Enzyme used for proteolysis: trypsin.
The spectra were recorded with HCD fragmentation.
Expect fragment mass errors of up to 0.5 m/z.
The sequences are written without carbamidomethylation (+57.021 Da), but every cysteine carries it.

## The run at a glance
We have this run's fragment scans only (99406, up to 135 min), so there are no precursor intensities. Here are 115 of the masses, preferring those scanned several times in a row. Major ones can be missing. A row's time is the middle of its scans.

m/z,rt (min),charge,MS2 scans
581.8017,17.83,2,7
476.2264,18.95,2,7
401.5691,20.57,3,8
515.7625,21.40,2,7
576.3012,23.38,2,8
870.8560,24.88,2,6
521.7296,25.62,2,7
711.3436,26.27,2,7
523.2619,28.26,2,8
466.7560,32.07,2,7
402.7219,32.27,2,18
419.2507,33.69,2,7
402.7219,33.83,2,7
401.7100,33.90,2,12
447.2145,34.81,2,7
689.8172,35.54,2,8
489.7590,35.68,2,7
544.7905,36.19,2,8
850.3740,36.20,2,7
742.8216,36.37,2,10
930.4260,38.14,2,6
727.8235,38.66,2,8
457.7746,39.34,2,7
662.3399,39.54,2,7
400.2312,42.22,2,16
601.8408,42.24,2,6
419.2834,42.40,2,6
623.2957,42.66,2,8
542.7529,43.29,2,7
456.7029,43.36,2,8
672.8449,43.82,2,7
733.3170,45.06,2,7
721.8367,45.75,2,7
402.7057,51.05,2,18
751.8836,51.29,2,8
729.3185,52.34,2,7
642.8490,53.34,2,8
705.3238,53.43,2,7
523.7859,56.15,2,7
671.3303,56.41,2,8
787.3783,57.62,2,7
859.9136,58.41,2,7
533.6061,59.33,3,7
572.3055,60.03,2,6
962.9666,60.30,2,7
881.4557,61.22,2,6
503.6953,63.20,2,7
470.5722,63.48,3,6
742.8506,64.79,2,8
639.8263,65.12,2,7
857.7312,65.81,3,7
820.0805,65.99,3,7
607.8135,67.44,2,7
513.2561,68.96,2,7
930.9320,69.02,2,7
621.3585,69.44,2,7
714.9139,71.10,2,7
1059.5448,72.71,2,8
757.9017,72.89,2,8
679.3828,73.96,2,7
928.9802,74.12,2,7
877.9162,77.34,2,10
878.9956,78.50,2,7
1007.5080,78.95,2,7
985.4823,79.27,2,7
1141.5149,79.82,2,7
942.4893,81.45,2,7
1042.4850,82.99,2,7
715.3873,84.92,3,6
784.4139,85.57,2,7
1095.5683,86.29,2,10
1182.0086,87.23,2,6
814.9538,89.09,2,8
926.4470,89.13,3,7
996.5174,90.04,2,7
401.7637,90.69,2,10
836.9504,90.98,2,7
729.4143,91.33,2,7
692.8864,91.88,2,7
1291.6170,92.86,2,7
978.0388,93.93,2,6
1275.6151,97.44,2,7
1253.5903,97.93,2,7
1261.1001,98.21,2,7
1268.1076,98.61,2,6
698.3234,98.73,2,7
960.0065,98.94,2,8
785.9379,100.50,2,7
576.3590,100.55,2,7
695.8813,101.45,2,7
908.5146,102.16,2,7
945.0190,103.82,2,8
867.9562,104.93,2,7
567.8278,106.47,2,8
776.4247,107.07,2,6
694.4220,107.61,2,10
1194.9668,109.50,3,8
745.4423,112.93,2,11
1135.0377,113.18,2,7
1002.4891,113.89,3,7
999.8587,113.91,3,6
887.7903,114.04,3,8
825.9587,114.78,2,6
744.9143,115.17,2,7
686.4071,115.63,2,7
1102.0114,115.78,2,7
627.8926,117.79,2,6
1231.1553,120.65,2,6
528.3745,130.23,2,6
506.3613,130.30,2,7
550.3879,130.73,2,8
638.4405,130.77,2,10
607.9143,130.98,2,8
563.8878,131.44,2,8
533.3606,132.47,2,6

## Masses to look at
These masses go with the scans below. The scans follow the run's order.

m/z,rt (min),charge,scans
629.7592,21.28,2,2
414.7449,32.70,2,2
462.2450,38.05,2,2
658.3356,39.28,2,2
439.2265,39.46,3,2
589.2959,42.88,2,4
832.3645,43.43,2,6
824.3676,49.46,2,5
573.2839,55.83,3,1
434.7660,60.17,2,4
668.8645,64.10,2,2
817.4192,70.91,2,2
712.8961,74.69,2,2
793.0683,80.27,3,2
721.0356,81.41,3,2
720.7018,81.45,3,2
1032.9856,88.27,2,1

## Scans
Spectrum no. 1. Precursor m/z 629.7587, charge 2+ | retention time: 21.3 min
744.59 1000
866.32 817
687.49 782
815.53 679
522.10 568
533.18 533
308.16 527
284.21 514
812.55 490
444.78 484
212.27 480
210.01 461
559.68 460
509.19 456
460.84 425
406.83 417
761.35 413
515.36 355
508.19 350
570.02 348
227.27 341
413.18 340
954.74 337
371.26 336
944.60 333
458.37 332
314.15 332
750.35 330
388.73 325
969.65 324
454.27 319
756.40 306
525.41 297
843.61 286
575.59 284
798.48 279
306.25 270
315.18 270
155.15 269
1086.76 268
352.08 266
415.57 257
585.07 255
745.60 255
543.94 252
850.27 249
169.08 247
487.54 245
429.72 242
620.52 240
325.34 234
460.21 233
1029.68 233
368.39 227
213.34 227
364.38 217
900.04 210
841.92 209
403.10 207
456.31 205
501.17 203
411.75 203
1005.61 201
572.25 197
Identified fragments: 687.49 (y6), 744.59 (y7), 815.53 (y8), 944.60 (y9), 515.36 (b5), 325.34 (y3-H2O), 798.48 (y8-NH3), 572.25 (b6 or y5), 745.60 (y7 13C)
Interpretation: CGPEAGDDNPAR (prob. 45%)

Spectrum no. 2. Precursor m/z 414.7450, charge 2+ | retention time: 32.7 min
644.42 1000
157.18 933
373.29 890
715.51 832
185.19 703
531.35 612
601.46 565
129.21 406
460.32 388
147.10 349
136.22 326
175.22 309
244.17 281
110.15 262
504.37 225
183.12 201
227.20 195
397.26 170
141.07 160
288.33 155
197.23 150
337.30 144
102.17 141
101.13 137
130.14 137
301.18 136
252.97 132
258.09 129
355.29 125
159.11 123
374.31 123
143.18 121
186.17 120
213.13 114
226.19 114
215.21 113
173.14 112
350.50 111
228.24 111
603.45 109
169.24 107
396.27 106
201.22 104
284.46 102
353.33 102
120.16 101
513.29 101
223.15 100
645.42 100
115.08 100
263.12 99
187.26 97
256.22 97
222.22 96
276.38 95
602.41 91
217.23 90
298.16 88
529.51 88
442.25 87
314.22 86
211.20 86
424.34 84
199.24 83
Identified fragments: 147.10 (y1), 373.29 (y3), 460.32 (y4), 531.35 (y5), 644.42 (y6), 715.51 (y7), 185.19 (b2), 298.16 (b3), 129.21 (y1-H2O), 355.29 (y3-H2O), 442.25 (y4-H2O), 513.29 (y5-H2O), 157.18 (a2), 374.31 (y3 13C), 645.42 (y6 13C)
Interpretation: IAIASPEK (prob. 99%)

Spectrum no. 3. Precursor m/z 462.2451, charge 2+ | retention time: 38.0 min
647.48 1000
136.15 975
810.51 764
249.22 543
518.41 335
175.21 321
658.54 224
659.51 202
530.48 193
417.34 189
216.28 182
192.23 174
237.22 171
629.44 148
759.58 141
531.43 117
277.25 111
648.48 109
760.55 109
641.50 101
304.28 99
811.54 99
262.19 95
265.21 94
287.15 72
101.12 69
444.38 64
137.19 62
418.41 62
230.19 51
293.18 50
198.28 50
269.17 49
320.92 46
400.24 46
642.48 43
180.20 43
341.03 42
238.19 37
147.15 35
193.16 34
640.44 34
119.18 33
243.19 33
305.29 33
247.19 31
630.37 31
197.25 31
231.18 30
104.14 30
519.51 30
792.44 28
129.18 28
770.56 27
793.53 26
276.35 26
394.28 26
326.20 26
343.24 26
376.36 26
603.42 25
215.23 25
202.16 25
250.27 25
Identified fragments: 175.21 (y1), 304.28 (y2), 417.34 (y3), 518.41 (y4), 647.48 (y5), 810.51 (y6), 277.25 (b2), 629.44 (y5-H2O), 792.44 (y6-H2O), 249.22 (a2), 136.15 (immonium Y), 418.41 (y3 13C), 519.51 (y4 13C), 648.48 (y5 13C), 811.54 (y6 13C)
Interpretation: IYETLER (prob. 95%)

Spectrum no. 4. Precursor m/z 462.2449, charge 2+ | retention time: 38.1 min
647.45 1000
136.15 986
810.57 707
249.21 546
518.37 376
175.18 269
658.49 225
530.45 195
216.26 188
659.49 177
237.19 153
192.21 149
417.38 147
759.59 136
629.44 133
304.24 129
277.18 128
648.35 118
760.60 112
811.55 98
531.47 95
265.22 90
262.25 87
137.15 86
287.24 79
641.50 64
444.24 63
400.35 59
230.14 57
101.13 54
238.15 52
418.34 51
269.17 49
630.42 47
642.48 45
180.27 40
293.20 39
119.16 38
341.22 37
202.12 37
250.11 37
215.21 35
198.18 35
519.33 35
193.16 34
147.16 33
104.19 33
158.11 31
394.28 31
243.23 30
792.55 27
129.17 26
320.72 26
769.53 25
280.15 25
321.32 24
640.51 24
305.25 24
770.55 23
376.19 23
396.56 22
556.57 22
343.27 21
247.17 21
Same precursor as scan 3 and at about the same time. Recurring here: scan 3's b2, y1, y2, y3, y4, y5 and y6.
Identified fragments: 175.18 (y1), 304.24 (y2), 417.38 (y3), 518.37 (y4), 647.45 (y5), 810.57 (y6), 277.18 (b2), 158.11 (y1-NH3), 287.24 (y2-NH3), 400.35 (y3-NH3), 629.44 (y5-H2O), 792.55 (y6-H2O), 249.21 (a2), 136.15 (immonium Y), 418.34 (y3 13C), 519.33 (y4 13C), 648.35 (y5 13C), 811.55 (y6 13C)
Interpretation: IYETLER (prob. 95%)

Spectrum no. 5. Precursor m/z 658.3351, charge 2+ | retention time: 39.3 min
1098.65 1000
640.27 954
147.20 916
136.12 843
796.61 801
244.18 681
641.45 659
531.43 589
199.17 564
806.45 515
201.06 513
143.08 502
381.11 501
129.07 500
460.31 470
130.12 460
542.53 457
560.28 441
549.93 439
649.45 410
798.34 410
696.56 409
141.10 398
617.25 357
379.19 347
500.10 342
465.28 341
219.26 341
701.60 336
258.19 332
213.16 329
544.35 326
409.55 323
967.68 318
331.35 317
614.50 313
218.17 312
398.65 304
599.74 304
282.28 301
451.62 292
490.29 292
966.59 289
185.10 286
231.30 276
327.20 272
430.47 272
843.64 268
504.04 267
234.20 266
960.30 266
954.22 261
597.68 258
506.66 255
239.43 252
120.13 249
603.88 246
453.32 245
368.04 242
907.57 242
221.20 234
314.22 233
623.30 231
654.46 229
Identified fragments: 147.20 (y1), 218.17 (y2), 460.31 (y4), 531.43 (y5), 796.61 (y7), 966.59 (y9), 221.20 (b2), 1098.65 (b10), 649.45 (prec-H2O++)
Interpretation: YGEGLHQAIEAK (prob. 99%)

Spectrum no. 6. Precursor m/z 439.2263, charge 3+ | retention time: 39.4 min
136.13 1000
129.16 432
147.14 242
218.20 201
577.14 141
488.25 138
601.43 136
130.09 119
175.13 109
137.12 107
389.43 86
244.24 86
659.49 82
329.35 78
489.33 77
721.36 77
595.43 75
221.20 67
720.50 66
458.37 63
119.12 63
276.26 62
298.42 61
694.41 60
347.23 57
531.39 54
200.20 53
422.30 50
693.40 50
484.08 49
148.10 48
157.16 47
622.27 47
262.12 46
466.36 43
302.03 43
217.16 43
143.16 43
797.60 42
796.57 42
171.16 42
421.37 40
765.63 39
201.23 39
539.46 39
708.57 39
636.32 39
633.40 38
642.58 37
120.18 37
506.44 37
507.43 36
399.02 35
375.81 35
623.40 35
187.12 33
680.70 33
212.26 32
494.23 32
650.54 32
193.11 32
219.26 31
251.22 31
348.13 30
Same neutral mass as scan 5, in a different charge state and at about the same time. Shared peaks include that scan's b2, y1, y2, y5 and y7.
Identified fragments: 147.14 (y1), 218.20 (y2), 347.23 (y3), 531.39 (y5), 659.49 (y6), 796.57 (y7), 577.14 (y11++), 221.20 (b2), 129.16 (y1-H2O), 200.20 (y2-H2O), 193.11 (a2), 136.13 (immonium Y)
Interpretation: YGEGLHQAIEAK (prob. 99%)

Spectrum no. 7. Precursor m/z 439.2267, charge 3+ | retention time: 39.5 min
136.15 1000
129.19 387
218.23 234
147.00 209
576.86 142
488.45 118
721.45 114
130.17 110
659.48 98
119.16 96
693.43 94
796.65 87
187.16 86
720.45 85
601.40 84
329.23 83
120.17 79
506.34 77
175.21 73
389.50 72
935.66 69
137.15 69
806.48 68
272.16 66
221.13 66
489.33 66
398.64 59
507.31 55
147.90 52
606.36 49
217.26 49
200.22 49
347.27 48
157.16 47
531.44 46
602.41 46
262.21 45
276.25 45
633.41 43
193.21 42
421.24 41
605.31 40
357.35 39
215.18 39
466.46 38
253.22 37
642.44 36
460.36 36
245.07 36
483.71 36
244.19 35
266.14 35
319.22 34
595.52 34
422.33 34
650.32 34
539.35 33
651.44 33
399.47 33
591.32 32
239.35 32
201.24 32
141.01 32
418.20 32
Same precursor as scan 6 and at about the same time. Shared peaks include scan 6's b2, y1, y2, y3, y5, y6 and y7.
Identified fragments: 147.00 (y1), 218.23 (y2), 347.27 (y3), 460.36 (y4), 531.44 (y5), 659.48 (y6), 796.65 (y7), 221.13 (b2), 129.19 (y1-H2O), 200.22 (y2-H2O), 193.21 (a2), 329.23 (b6++ or y3-H2O), 136.15 (immonium Y)
Interpretation: YGEGLHQAIEAK (prob. 99%)

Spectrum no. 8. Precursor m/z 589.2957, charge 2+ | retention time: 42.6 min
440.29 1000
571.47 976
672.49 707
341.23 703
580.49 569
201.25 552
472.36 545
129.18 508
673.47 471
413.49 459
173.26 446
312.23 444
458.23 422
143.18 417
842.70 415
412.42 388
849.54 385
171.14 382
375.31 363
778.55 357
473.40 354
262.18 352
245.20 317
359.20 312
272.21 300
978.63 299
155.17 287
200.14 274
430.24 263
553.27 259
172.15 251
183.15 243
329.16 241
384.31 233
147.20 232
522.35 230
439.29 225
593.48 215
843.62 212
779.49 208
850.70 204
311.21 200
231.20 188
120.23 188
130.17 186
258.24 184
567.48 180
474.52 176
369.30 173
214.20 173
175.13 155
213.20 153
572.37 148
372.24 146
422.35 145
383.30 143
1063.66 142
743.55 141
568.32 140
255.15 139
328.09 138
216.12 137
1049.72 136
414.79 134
Identified fragments: 147.20 (y1), 262.18 (y2), 375.31 (y3), 522.35 (y4), 593.48 (y5), 778.55 (y7), 849.54 (y8), 978.63 (y9), 1049.72 (y10), 200.14 (b2), 329.16 (b3), 129.18 (y1-H2O), 183.15 (b2-NH3), 311.21 (b3-H2O), 312.23 (b3-NH3), 383.30 (b4-NH3), 439.29 (b5-H2O), 372.24 (a4), 580.49 (prec-H2O++), 120.23 (immonium F), 779.49 (y7 13C), 850.70 (y8 13C)
Interpretation: QAEAGQAFLDK (prob. 99%)

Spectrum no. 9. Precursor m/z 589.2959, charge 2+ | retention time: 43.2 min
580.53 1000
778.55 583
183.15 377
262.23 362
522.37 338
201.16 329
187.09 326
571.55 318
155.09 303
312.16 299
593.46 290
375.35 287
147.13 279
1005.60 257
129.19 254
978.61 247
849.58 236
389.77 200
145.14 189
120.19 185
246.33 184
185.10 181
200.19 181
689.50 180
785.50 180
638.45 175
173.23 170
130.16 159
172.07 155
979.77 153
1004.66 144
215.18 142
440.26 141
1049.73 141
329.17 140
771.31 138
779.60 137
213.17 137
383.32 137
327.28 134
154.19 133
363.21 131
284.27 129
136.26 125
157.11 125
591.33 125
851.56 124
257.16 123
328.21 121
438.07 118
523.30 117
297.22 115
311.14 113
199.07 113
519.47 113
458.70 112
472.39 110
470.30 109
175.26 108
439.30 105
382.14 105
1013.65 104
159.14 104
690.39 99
Same precursor as scan 8. Shared peaks include that scan's y2, y3, y4, y5, y7, y8, y9 and y10.
Identified fragments: 147.13 (y1), 262.23 (y2), 375.35 (y3), 522.37 (y4), 593.46 (y5), 778.55 (y7), 389.77 (y7++), 849.58 (y8), 978.61 (y9), 1049.73 (y10), 200.19 (b2), 329.17 (b3), 129.19 (y1-H2O), 183.15 (b2-NH3), 312.16 (b3-NH3), 383.32 (b4-NH3), 440.26 (b5-NH3), 638.45 (b7-H2O), 785.50 (b8-H2O), 1013.65 (b10-H2O), 580.53 (prec-H2O++), 120.19 (immonium F), 523.30 (y4 13C), 779.60 (y7 13C), 979.77 (y9 13C)
Interpretation: QAEAGQAFLDK (prob. 99%)

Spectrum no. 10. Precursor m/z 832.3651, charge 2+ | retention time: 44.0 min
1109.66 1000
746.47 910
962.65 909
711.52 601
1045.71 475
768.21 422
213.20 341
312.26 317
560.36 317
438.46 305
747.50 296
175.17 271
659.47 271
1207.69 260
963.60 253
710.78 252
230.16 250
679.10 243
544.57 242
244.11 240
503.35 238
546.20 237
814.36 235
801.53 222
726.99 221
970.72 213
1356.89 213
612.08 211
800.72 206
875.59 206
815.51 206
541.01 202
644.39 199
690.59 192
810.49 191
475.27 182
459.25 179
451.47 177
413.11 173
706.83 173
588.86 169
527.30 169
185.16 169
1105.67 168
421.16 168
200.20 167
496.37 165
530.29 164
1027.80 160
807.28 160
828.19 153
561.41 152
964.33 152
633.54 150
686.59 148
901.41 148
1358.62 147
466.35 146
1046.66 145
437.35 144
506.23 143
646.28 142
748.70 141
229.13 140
Identified fragments: 175.17 (y1), 503.35 (y5), 560.36 (y6), 659.47 (y7), 746.47 (y8), 875.59 (y9), 438.46 (y9++), 962.65 (y10), 1109.66 (y11), 768.21 (y15++), 244.11 (b2), 901.41 (b8-NH3), 527.30 (a5), 561.41 (y6 13C), 747.50 (y8 13C), 963.60 (y10 13C)
Interpretation: ENPDVM(+15.99)SESVGEGAAR (prob. 99%)

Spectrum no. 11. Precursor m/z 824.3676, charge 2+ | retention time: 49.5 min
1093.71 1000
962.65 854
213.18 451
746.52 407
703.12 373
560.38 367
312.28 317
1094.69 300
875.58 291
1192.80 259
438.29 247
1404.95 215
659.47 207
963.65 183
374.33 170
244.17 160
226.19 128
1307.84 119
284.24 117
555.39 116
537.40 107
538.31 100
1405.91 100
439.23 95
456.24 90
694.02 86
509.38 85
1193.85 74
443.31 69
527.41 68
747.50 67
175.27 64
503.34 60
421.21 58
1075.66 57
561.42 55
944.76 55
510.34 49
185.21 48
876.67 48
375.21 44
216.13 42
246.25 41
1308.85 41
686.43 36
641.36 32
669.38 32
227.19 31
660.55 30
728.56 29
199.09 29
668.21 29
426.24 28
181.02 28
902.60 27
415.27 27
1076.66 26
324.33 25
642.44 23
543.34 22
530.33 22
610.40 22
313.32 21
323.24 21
Against scan 10, this peptide measures about 15.99 Da lighter. The peaks in common include scan 10's b2, y1, y5, y6, y7, y8, y9 and y10. Moved by the same mass: scan 10's y11 to 1093.71.
Identified fragments: 175.27 (y1), 246.25 (y2), 374.33 (y4), 503.34 (y5), 560.38 (y6), 659.47 (y7), 746.52 (y8), 875.58 (y9), 962.65 (y10), 1093.71 (y11), 1192.80 (y12), 1307.84 (y13), 1404.95 (y14), 703.12 (y14++), 244.17 (b2), 456.24 (b4), 555.39 (b5), 686.43 (b6), 902.60 (b8), 543.34 (y6-NH3), 641.36 (y7-H2O), 728.56 (y8-H2O), 1075.66 (y11-H2O), 694.02 (y14-H2O++), 226.19 (b2-H2O), 323.24 (b3-H2O), 324.33 (b3-NH3), 438.29 (b4-H2O), 537.40 (b5-H2O), 668.21 (b6-H2O), 669.38 (b6-NH3), 216.13 (a2), 527.41 (a5), 375.21 (y4 13C), 561.42 (y6 13C), 660.55 (y7 13C), 747.50 (y8 13C), 876.67 (y9 13C), 963.65 (y10 13C), 1094.69 (y11 13C), 1193.85 (y12 13C), 1308.85 (y13 13C), 1405.91 (y14 13C)
Interpretation: ENPDVMSESVGEGAAR (prob. 99%)

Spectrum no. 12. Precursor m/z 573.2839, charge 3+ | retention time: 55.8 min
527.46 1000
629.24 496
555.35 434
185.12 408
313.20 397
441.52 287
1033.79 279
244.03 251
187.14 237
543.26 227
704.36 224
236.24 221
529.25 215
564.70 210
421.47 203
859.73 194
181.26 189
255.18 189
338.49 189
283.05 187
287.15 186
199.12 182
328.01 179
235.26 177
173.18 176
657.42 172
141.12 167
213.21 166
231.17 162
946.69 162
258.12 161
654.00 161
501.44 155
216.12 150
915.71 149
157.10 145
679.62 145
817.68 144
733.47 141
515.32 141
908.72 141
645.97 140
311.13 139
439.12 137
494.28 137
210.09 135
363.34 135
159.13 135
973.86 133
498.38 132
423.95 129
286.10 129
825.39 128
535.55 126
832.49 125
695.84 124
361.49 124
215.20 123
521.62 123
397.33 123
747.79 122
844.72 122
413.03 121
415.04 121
Identified fragments: 527.46 (y5), 629.24 (y12++), 187.14 (b2), 244.03 (b3), 159.13 (a2)
Interpretation: ADGAM(+15.99)DAGNMLKPALAR (prob. 15%); ADGAMDAGNM(+15.99)LKPALAR (prob. 10%)
The doubt is over which residue is modified.

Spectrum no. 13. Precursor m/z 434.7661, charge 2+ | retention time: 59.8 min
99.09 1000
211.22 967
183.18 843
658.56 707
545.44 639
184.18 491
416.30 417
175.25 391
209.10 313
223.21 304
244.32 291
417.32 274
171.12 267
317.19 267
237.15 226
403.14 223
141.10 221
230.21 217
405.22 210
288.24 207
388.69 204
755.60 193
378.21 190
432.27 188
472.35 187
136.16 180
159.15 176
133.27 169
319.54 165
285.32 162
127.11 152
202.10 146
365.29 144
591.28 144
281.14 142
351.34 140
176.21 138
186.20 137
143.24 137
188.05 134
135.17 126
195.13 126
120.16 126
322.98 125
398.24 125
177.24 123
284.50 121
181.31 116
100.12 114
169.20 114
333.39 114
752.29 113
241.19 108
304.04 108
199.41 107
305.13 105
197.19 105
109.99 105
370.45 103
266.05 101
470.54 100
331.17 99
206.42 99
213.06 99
Identified fragments: 175.25 (y1), 317.19 (y3), 432.27 (y4), 545.44 (y5), 658.56 (y6), 755.60 (y7), 211.22 (b2), 183.18 (a2)
Interpretation: LPLLDAAR (prob. 99%)

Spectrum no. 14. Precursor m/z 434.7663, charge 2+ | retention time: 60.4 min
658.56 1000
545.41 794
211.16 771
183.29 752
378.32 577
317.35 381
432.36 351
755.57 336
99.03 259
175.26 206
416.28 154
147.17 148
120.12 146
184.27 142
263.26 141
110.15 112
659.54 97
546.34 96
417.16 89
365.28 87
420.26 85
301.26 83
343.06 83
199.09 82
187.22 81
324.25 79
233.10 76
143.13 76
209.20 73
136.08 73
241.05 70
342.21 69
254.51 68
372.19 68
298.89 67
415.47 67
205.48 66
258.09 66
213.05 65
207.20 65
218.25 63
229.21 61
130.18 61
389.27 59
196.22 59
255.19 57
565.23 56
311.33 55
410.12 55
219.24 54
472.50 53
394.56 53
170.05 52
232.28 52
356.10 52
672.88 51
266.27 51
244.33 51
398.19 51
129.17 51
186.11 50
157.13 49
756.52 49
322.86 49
The same precursor as scan 13. The peaks in common include that scan's b2, y1, y3, y4, y5, y6 and y7.
Identified fragments: 175.26 (y1), 317.35 (y3), 432.36 (y4), 545.41 (y5), 658.56 (y6), 755.57 (y7), 378.32 (y7++), 211.16 (b2), 324.25 (b3), 229.21 (y2-NH3), 183.29 (a2), 546.34 (y5 13C), 659.54 (y6 13C), 756.52 (y7 13C)
Interpretation: LPLLDAAR (prob. 99%)

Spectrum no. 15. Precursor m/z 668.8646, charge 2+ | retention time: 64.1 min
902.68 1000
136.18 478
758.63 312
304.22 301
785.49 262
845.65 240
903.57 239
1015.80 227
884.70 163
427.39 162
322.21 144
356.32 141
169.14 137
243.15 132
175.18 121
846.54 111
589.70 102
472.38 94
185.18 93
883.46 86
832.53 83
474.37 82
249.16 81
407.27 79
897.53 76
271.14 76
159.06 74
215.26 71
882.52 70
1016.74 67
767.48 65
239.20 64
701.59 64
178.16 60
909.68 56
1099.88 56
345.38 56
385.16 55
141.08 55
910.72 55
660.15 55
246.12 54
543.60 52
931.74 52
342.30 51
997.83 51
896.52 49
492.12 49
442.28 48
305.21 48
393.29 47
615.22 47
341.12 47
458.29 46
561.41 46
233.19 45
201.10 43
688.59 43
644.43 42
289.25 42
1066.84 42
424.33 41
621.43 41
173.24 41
Identified fragments: 175.18 (y1), 472.38 (y4), 543.60 (y5), 644.43 (y6), 701.59 (y7), 758.63 (y8), 845.65 (y9), 902.68 (y10), 1015.80 (y11), 159.06 (b2), 322.21 (b3), 884.70 (y10-H2O), 997.83 (y11-H2O), 141.08 (b2-H2O), 304.22 (b3-H2O), 474.37 (b5-H2O), 561.41 (b6-H2O), 407.27 (a4), 660.15 (prec-H2O++), 136.18 (immonium Y), 846.54 (y9 13C), 903.57 (y10 13C), 1016.74 (y11 13C)
Interpretation: GTYLGSGGTAAILR (prob. 99%)

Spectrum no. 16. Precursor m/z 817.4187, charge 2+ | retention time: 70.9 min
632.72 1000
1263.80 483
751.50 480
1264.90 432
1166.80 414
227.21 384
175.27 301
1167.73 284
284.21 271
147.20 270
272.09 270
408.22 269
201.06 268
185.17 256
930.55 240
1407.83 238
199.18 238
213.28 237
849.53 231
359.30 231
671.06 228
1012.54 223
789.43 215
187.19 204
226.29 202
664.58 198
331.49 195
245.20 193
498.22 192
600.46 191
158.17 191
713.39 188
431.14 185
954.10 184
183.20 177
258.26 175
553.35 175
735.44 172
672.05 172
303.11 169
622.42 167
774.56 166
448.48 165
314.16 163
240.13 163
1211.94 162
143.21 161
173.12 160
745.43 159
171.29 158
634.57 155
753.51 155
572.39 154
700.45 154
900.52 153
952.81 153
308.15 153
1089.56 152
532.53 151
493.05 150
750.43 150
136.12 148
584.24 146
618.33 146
Identified fragments: 175.27 (y1), 750.43 (y7), 849.53 (y8), 1012.54 (y9), 1166.80 (y11), 584.24 (y11++), 1263.80 (y12), 632.72 (y12++), 1407.83 (y14), 227.21 (b2), 284.21 (b3), 622.42 (b7), 158.17 (y1-NH3), 199.18 (a2), 136.12 (immonium Y), 1167.73 (y11 13C), 1264.90 (y12 13C)
Interpretation: LIGSPPGYVGFEQGGR (prob. 99%)

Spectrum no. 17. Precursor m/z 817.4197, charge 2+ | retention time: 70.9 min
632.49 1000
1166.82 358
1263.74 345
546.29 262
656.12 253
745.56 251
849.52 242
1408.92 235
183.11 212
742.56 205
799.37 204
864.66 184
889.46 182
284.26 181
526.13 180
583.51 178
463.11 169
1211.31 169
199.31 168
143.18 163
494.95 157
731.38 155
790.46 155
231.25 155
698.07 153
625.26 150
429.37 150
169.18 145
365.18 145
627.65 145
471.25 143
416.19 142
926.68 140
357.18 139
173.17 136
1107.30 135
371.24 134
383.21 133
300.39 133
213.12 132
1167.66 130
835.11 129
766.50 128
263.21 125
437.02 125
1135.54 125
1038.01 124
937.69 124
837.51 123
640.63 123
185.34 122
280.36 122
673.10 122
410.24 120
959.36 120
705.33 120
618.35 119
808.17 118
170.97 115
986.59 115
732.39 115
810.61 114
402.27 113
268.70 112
The same precursor as scan 16 and at about the same time. Shared peaks include that scan's b3, y8, y11, y12 and y12++.
Identified fragments: 546.29 (y5), 849.52 (y8), 1166.82 (y11), 1263.74 (y12), 632.49 (y12++), 284.26 (b3), 371.24 (b4), 199.31 (a2), 1167.66 (y11 13C)
Interpretation: LIGSPPGYVGFEQGGR (prob. 90%)

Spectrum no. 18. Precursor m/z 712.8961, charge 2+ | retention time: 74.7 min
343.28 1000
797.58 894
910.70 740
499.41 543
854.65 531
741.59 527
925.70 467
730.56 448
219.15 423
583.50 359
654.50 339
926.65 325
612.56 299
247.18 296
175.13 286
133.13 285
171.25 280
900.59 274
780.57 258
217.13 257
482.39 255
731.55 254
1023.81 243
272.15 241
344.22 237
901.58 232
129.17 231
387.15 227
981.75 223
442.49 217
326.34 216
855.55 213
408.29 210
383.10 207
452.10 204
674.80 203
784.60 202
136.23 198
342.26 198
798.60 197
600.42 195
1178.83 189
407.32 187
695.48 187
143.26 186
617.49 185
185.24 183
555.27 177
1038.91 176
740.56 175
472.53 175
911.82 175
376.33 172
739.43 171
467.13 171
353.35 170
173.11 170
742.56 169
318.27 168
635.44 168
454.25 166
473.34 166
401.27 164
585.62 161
Identified fragments: 175.13 (y1), 343.28 (y3), 442.49 (y4), 499.41 (y5), 612.56 (y6), 740.56 (y7), 797.58 (y8), 910.70 (y9), 1023.81 (y10), 326.34 (y3-NH3), 482.39 (y5-NH3), 780.57 (y8-NH3), 600.42 (a6), 798.60 (y8 13C), 911.82 (y9 13C)
Interpretation: GSQELLGQLGVPAR (prob. 99%)

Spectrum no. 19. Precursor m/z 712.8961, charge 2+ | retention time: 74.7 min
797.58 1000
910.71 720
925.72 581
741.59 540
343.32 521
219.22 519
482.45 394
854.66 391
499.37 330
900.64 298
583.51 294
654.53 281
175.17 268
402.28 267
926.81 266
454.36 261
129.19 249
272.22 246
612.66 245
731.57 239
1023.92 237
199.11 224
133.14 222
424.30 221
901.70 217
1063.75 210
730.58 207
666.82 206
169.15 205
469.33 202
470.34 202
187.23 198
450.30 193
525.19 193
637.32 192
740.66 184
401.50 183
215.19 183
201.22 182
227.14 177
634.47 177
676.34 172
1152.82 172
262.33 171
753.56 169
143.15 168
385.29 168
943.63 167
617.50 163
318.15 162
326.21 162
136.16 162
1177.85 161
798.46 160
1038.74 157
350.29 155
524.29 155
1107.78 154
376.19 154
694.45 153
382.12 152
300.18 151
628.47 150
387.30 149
Same precursor as scan 18 and at about the same time. Shared peaks include scan 18's y1, y3, y5, y6, y7, y8, y9 and y10.
Identified fragments: 175.17 (y1), 343.32 (y3), 499.37 (y5), 612.66 (y6), 740.66 (y7), 797.58 (y8), 910.71 (y9), 1023.92 (y10), 1152.82 (y11), 402.28 (b4), 628.47 (b6), 326.21 (y3-NH3), 424.30 (y4-H2O), 482.45 (y5-NH3), 385.29 (b4-NH3), 798.46 (y8 13C)
Interpretation: GSQELLGQLGVPAR (prob. 99%)

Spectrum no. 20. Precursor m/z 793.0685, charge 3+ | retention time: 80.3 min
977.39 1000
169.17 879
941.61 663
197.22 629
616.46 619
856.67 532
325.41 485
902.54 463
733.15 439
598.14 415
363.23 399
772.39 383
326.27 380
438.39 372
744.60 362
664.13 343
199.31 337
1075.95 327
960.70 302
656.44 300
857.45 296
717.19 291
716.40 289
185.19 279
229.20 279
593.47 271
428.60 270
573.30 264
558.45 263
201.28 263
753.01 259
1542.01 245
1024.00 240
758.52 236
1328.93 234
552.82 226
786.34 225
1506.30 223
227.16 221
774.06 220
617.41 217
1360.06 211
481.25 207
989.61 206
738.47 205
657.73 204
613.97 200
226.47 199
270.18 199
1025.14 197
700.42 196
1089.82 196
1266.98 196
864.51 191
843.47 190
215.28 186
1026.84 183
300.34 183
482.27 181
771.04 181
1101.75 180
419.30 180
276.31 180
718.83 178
Identified fragments: 276.31 (y2), 363.23 (y3), 616.46 (y6), 744.60 (y7), 960.70 (y9), 613.97 (y11++), 664.13 (y12++), 856.67 (y16++), 941.61 (y18++), 977.39 (y19++), 1026.84 (y20++), 717.19 (y21+++), 229.20 (b2), 700.42 (b14-H2O++), 201.28 (a2), 617.41 (y6 13C)
Interpretation: LDPVAGIAVDVTHETDQPGVSEK (prob. 90%)

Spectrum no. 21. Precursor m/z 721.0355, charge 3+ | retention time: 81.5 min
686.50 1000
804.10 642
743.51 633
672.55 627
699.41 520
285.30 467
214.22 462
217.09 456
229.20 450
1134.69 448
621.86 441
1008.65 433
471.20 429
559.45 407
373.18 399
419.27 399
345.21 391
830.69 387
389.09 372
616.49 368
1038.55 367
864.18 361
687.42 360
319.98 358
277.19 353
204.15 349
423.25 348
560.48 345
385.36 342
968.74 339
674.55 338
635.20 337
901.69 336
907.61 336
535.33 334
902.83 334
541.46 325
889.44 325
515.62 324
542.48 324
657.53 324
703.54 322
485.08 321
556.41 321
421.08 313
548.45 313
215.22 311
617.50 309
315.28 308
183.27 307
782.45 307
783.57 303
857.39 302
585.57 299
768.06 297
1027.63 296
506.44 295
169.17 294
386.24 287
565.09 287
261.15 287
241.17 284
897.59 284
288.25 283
Identified fragments: 345.21 (y3), 559.45 (y5), 672.55 (y6), 830.69 (y8), 901.69 (y9), 214.22 (b3), 285.30 (b4), 471.20 (b6), 1027.63 (b12), 565.09 (b13++), 743.51 (y7 or y15++)
Interpretation: AAAAVSM(+15.99)GHSGATMASALLTLGR as its M+1 isotope (prob. 60%); AAAAVSMGHSGATM(+15.99)ASALLTLGR as its M+1 isotope (prob. 40%)
The doubt is over which residue is modified.

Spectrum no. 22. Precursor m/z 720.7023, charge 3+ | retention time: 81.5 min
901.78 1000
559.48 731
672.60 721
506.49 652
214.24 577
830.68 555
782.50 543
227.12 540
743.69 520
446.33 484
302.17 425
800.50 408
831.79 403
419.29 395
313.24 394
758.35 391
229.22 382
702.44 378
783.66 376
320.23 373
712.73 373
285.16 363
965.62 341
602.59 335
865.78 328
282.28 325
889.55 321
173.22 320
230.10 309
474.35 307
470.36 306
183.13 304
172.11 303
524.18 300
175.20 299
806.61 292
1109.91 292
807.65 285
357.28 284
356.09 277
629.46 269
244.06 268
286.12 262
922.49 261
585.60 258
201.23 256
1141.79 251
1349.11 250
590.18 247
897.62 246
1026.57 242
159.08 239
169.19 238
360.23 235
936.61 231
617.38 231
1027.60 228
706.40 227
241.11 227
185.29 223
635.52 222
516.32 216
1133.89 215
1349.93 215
Identified fragments: 175.20 (y1), 173.22 (y3++), 446.33 (y4), 559.48 (y5), 672.60 (y6), 830.68 (y8), 901.78 (y9), 1133.89 (y11), 214.24 (b3), 285.16 (b4), 743.69 (y7 or y15++)
Interpretation: AAAAVSM(+15.99)GHSGATMASALLTLGR (prob. 55%); AAAAVSMGHSGATM(+15.99)ASALLTLGR (prob. 40%)
The doubt is over which residue is modified.

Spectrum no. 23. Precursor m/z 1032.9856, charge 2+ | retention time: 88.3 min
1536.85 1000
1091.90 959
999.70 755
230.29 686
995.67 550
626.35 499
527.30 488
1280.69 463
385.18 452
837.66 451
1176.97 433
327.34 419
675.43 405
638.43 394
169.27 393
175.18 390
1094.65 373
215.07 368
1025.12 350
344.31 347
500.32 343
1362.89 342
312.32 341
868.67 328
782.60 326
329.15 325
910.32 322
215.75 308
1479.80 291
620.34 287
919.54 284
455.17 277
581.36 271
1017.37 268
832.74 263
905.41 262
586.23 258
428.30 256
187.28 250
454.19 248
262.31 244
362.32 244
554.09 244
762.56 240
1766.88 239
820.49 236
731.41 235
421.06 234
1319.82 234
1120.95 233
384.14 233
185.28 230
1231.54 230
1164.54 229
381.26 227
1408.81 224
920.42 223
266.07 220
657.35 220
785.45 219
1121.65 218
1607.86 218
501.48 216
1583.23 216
Identified fragments: 262.31 (y2), 995.67 (y8), 1094.65 (y9), 1280.69 (y10), 1408.81 (y11), 1479.80 (y12), 1536.85 (y13), 1607.86 (y14), 344.31 (b3), 638.43 (b7-H2O)
Interpretation: ELTLAGAQWVDEECVTDK as its M+1 isotope (prob. 99%)

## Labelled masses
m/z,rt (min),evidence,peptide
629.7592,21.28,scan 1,CGPEAGDDNPAR (only a guess)
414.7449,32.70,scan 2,IAIASPEK
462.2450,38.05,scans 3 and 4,IYETLER
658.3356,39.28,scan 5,YGEGLHQAIEAK
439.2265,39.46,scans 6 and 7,YGEGLHQAIEAK
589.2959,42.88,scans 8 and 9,QAEAGQAFLDK
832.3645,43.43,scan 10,ENPDVM(+15.99)SESVGEGAAR
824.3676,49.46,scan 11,ENPDVMSESVGEGAAR
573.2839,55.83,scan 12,ADGAM(+15.99)DAGNMLKPALAR (only a guess)
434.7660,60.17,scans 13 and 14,LPLLDAAR
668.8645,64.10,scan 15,GTYLGSGGTAAILR
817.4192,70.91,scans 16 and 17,LIGSPPGYVGFEQGGR
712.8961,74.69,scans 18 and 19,GSQELLGQLGVPAR
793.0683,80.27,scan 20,LDPVAGIAVDVTHETDQPGVSEK
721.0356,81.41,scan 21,AAAAVSM(+15.99)GHSGATMASALLTLGR as its M+1 isotope (site uncertain)
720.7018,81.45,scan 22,AAAAVSM(+15.99)GHSGATMASALLTLGR (site uncertain)
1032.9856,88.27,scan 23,ELTLAGAQWVDEECVTDK as its M+1 isotope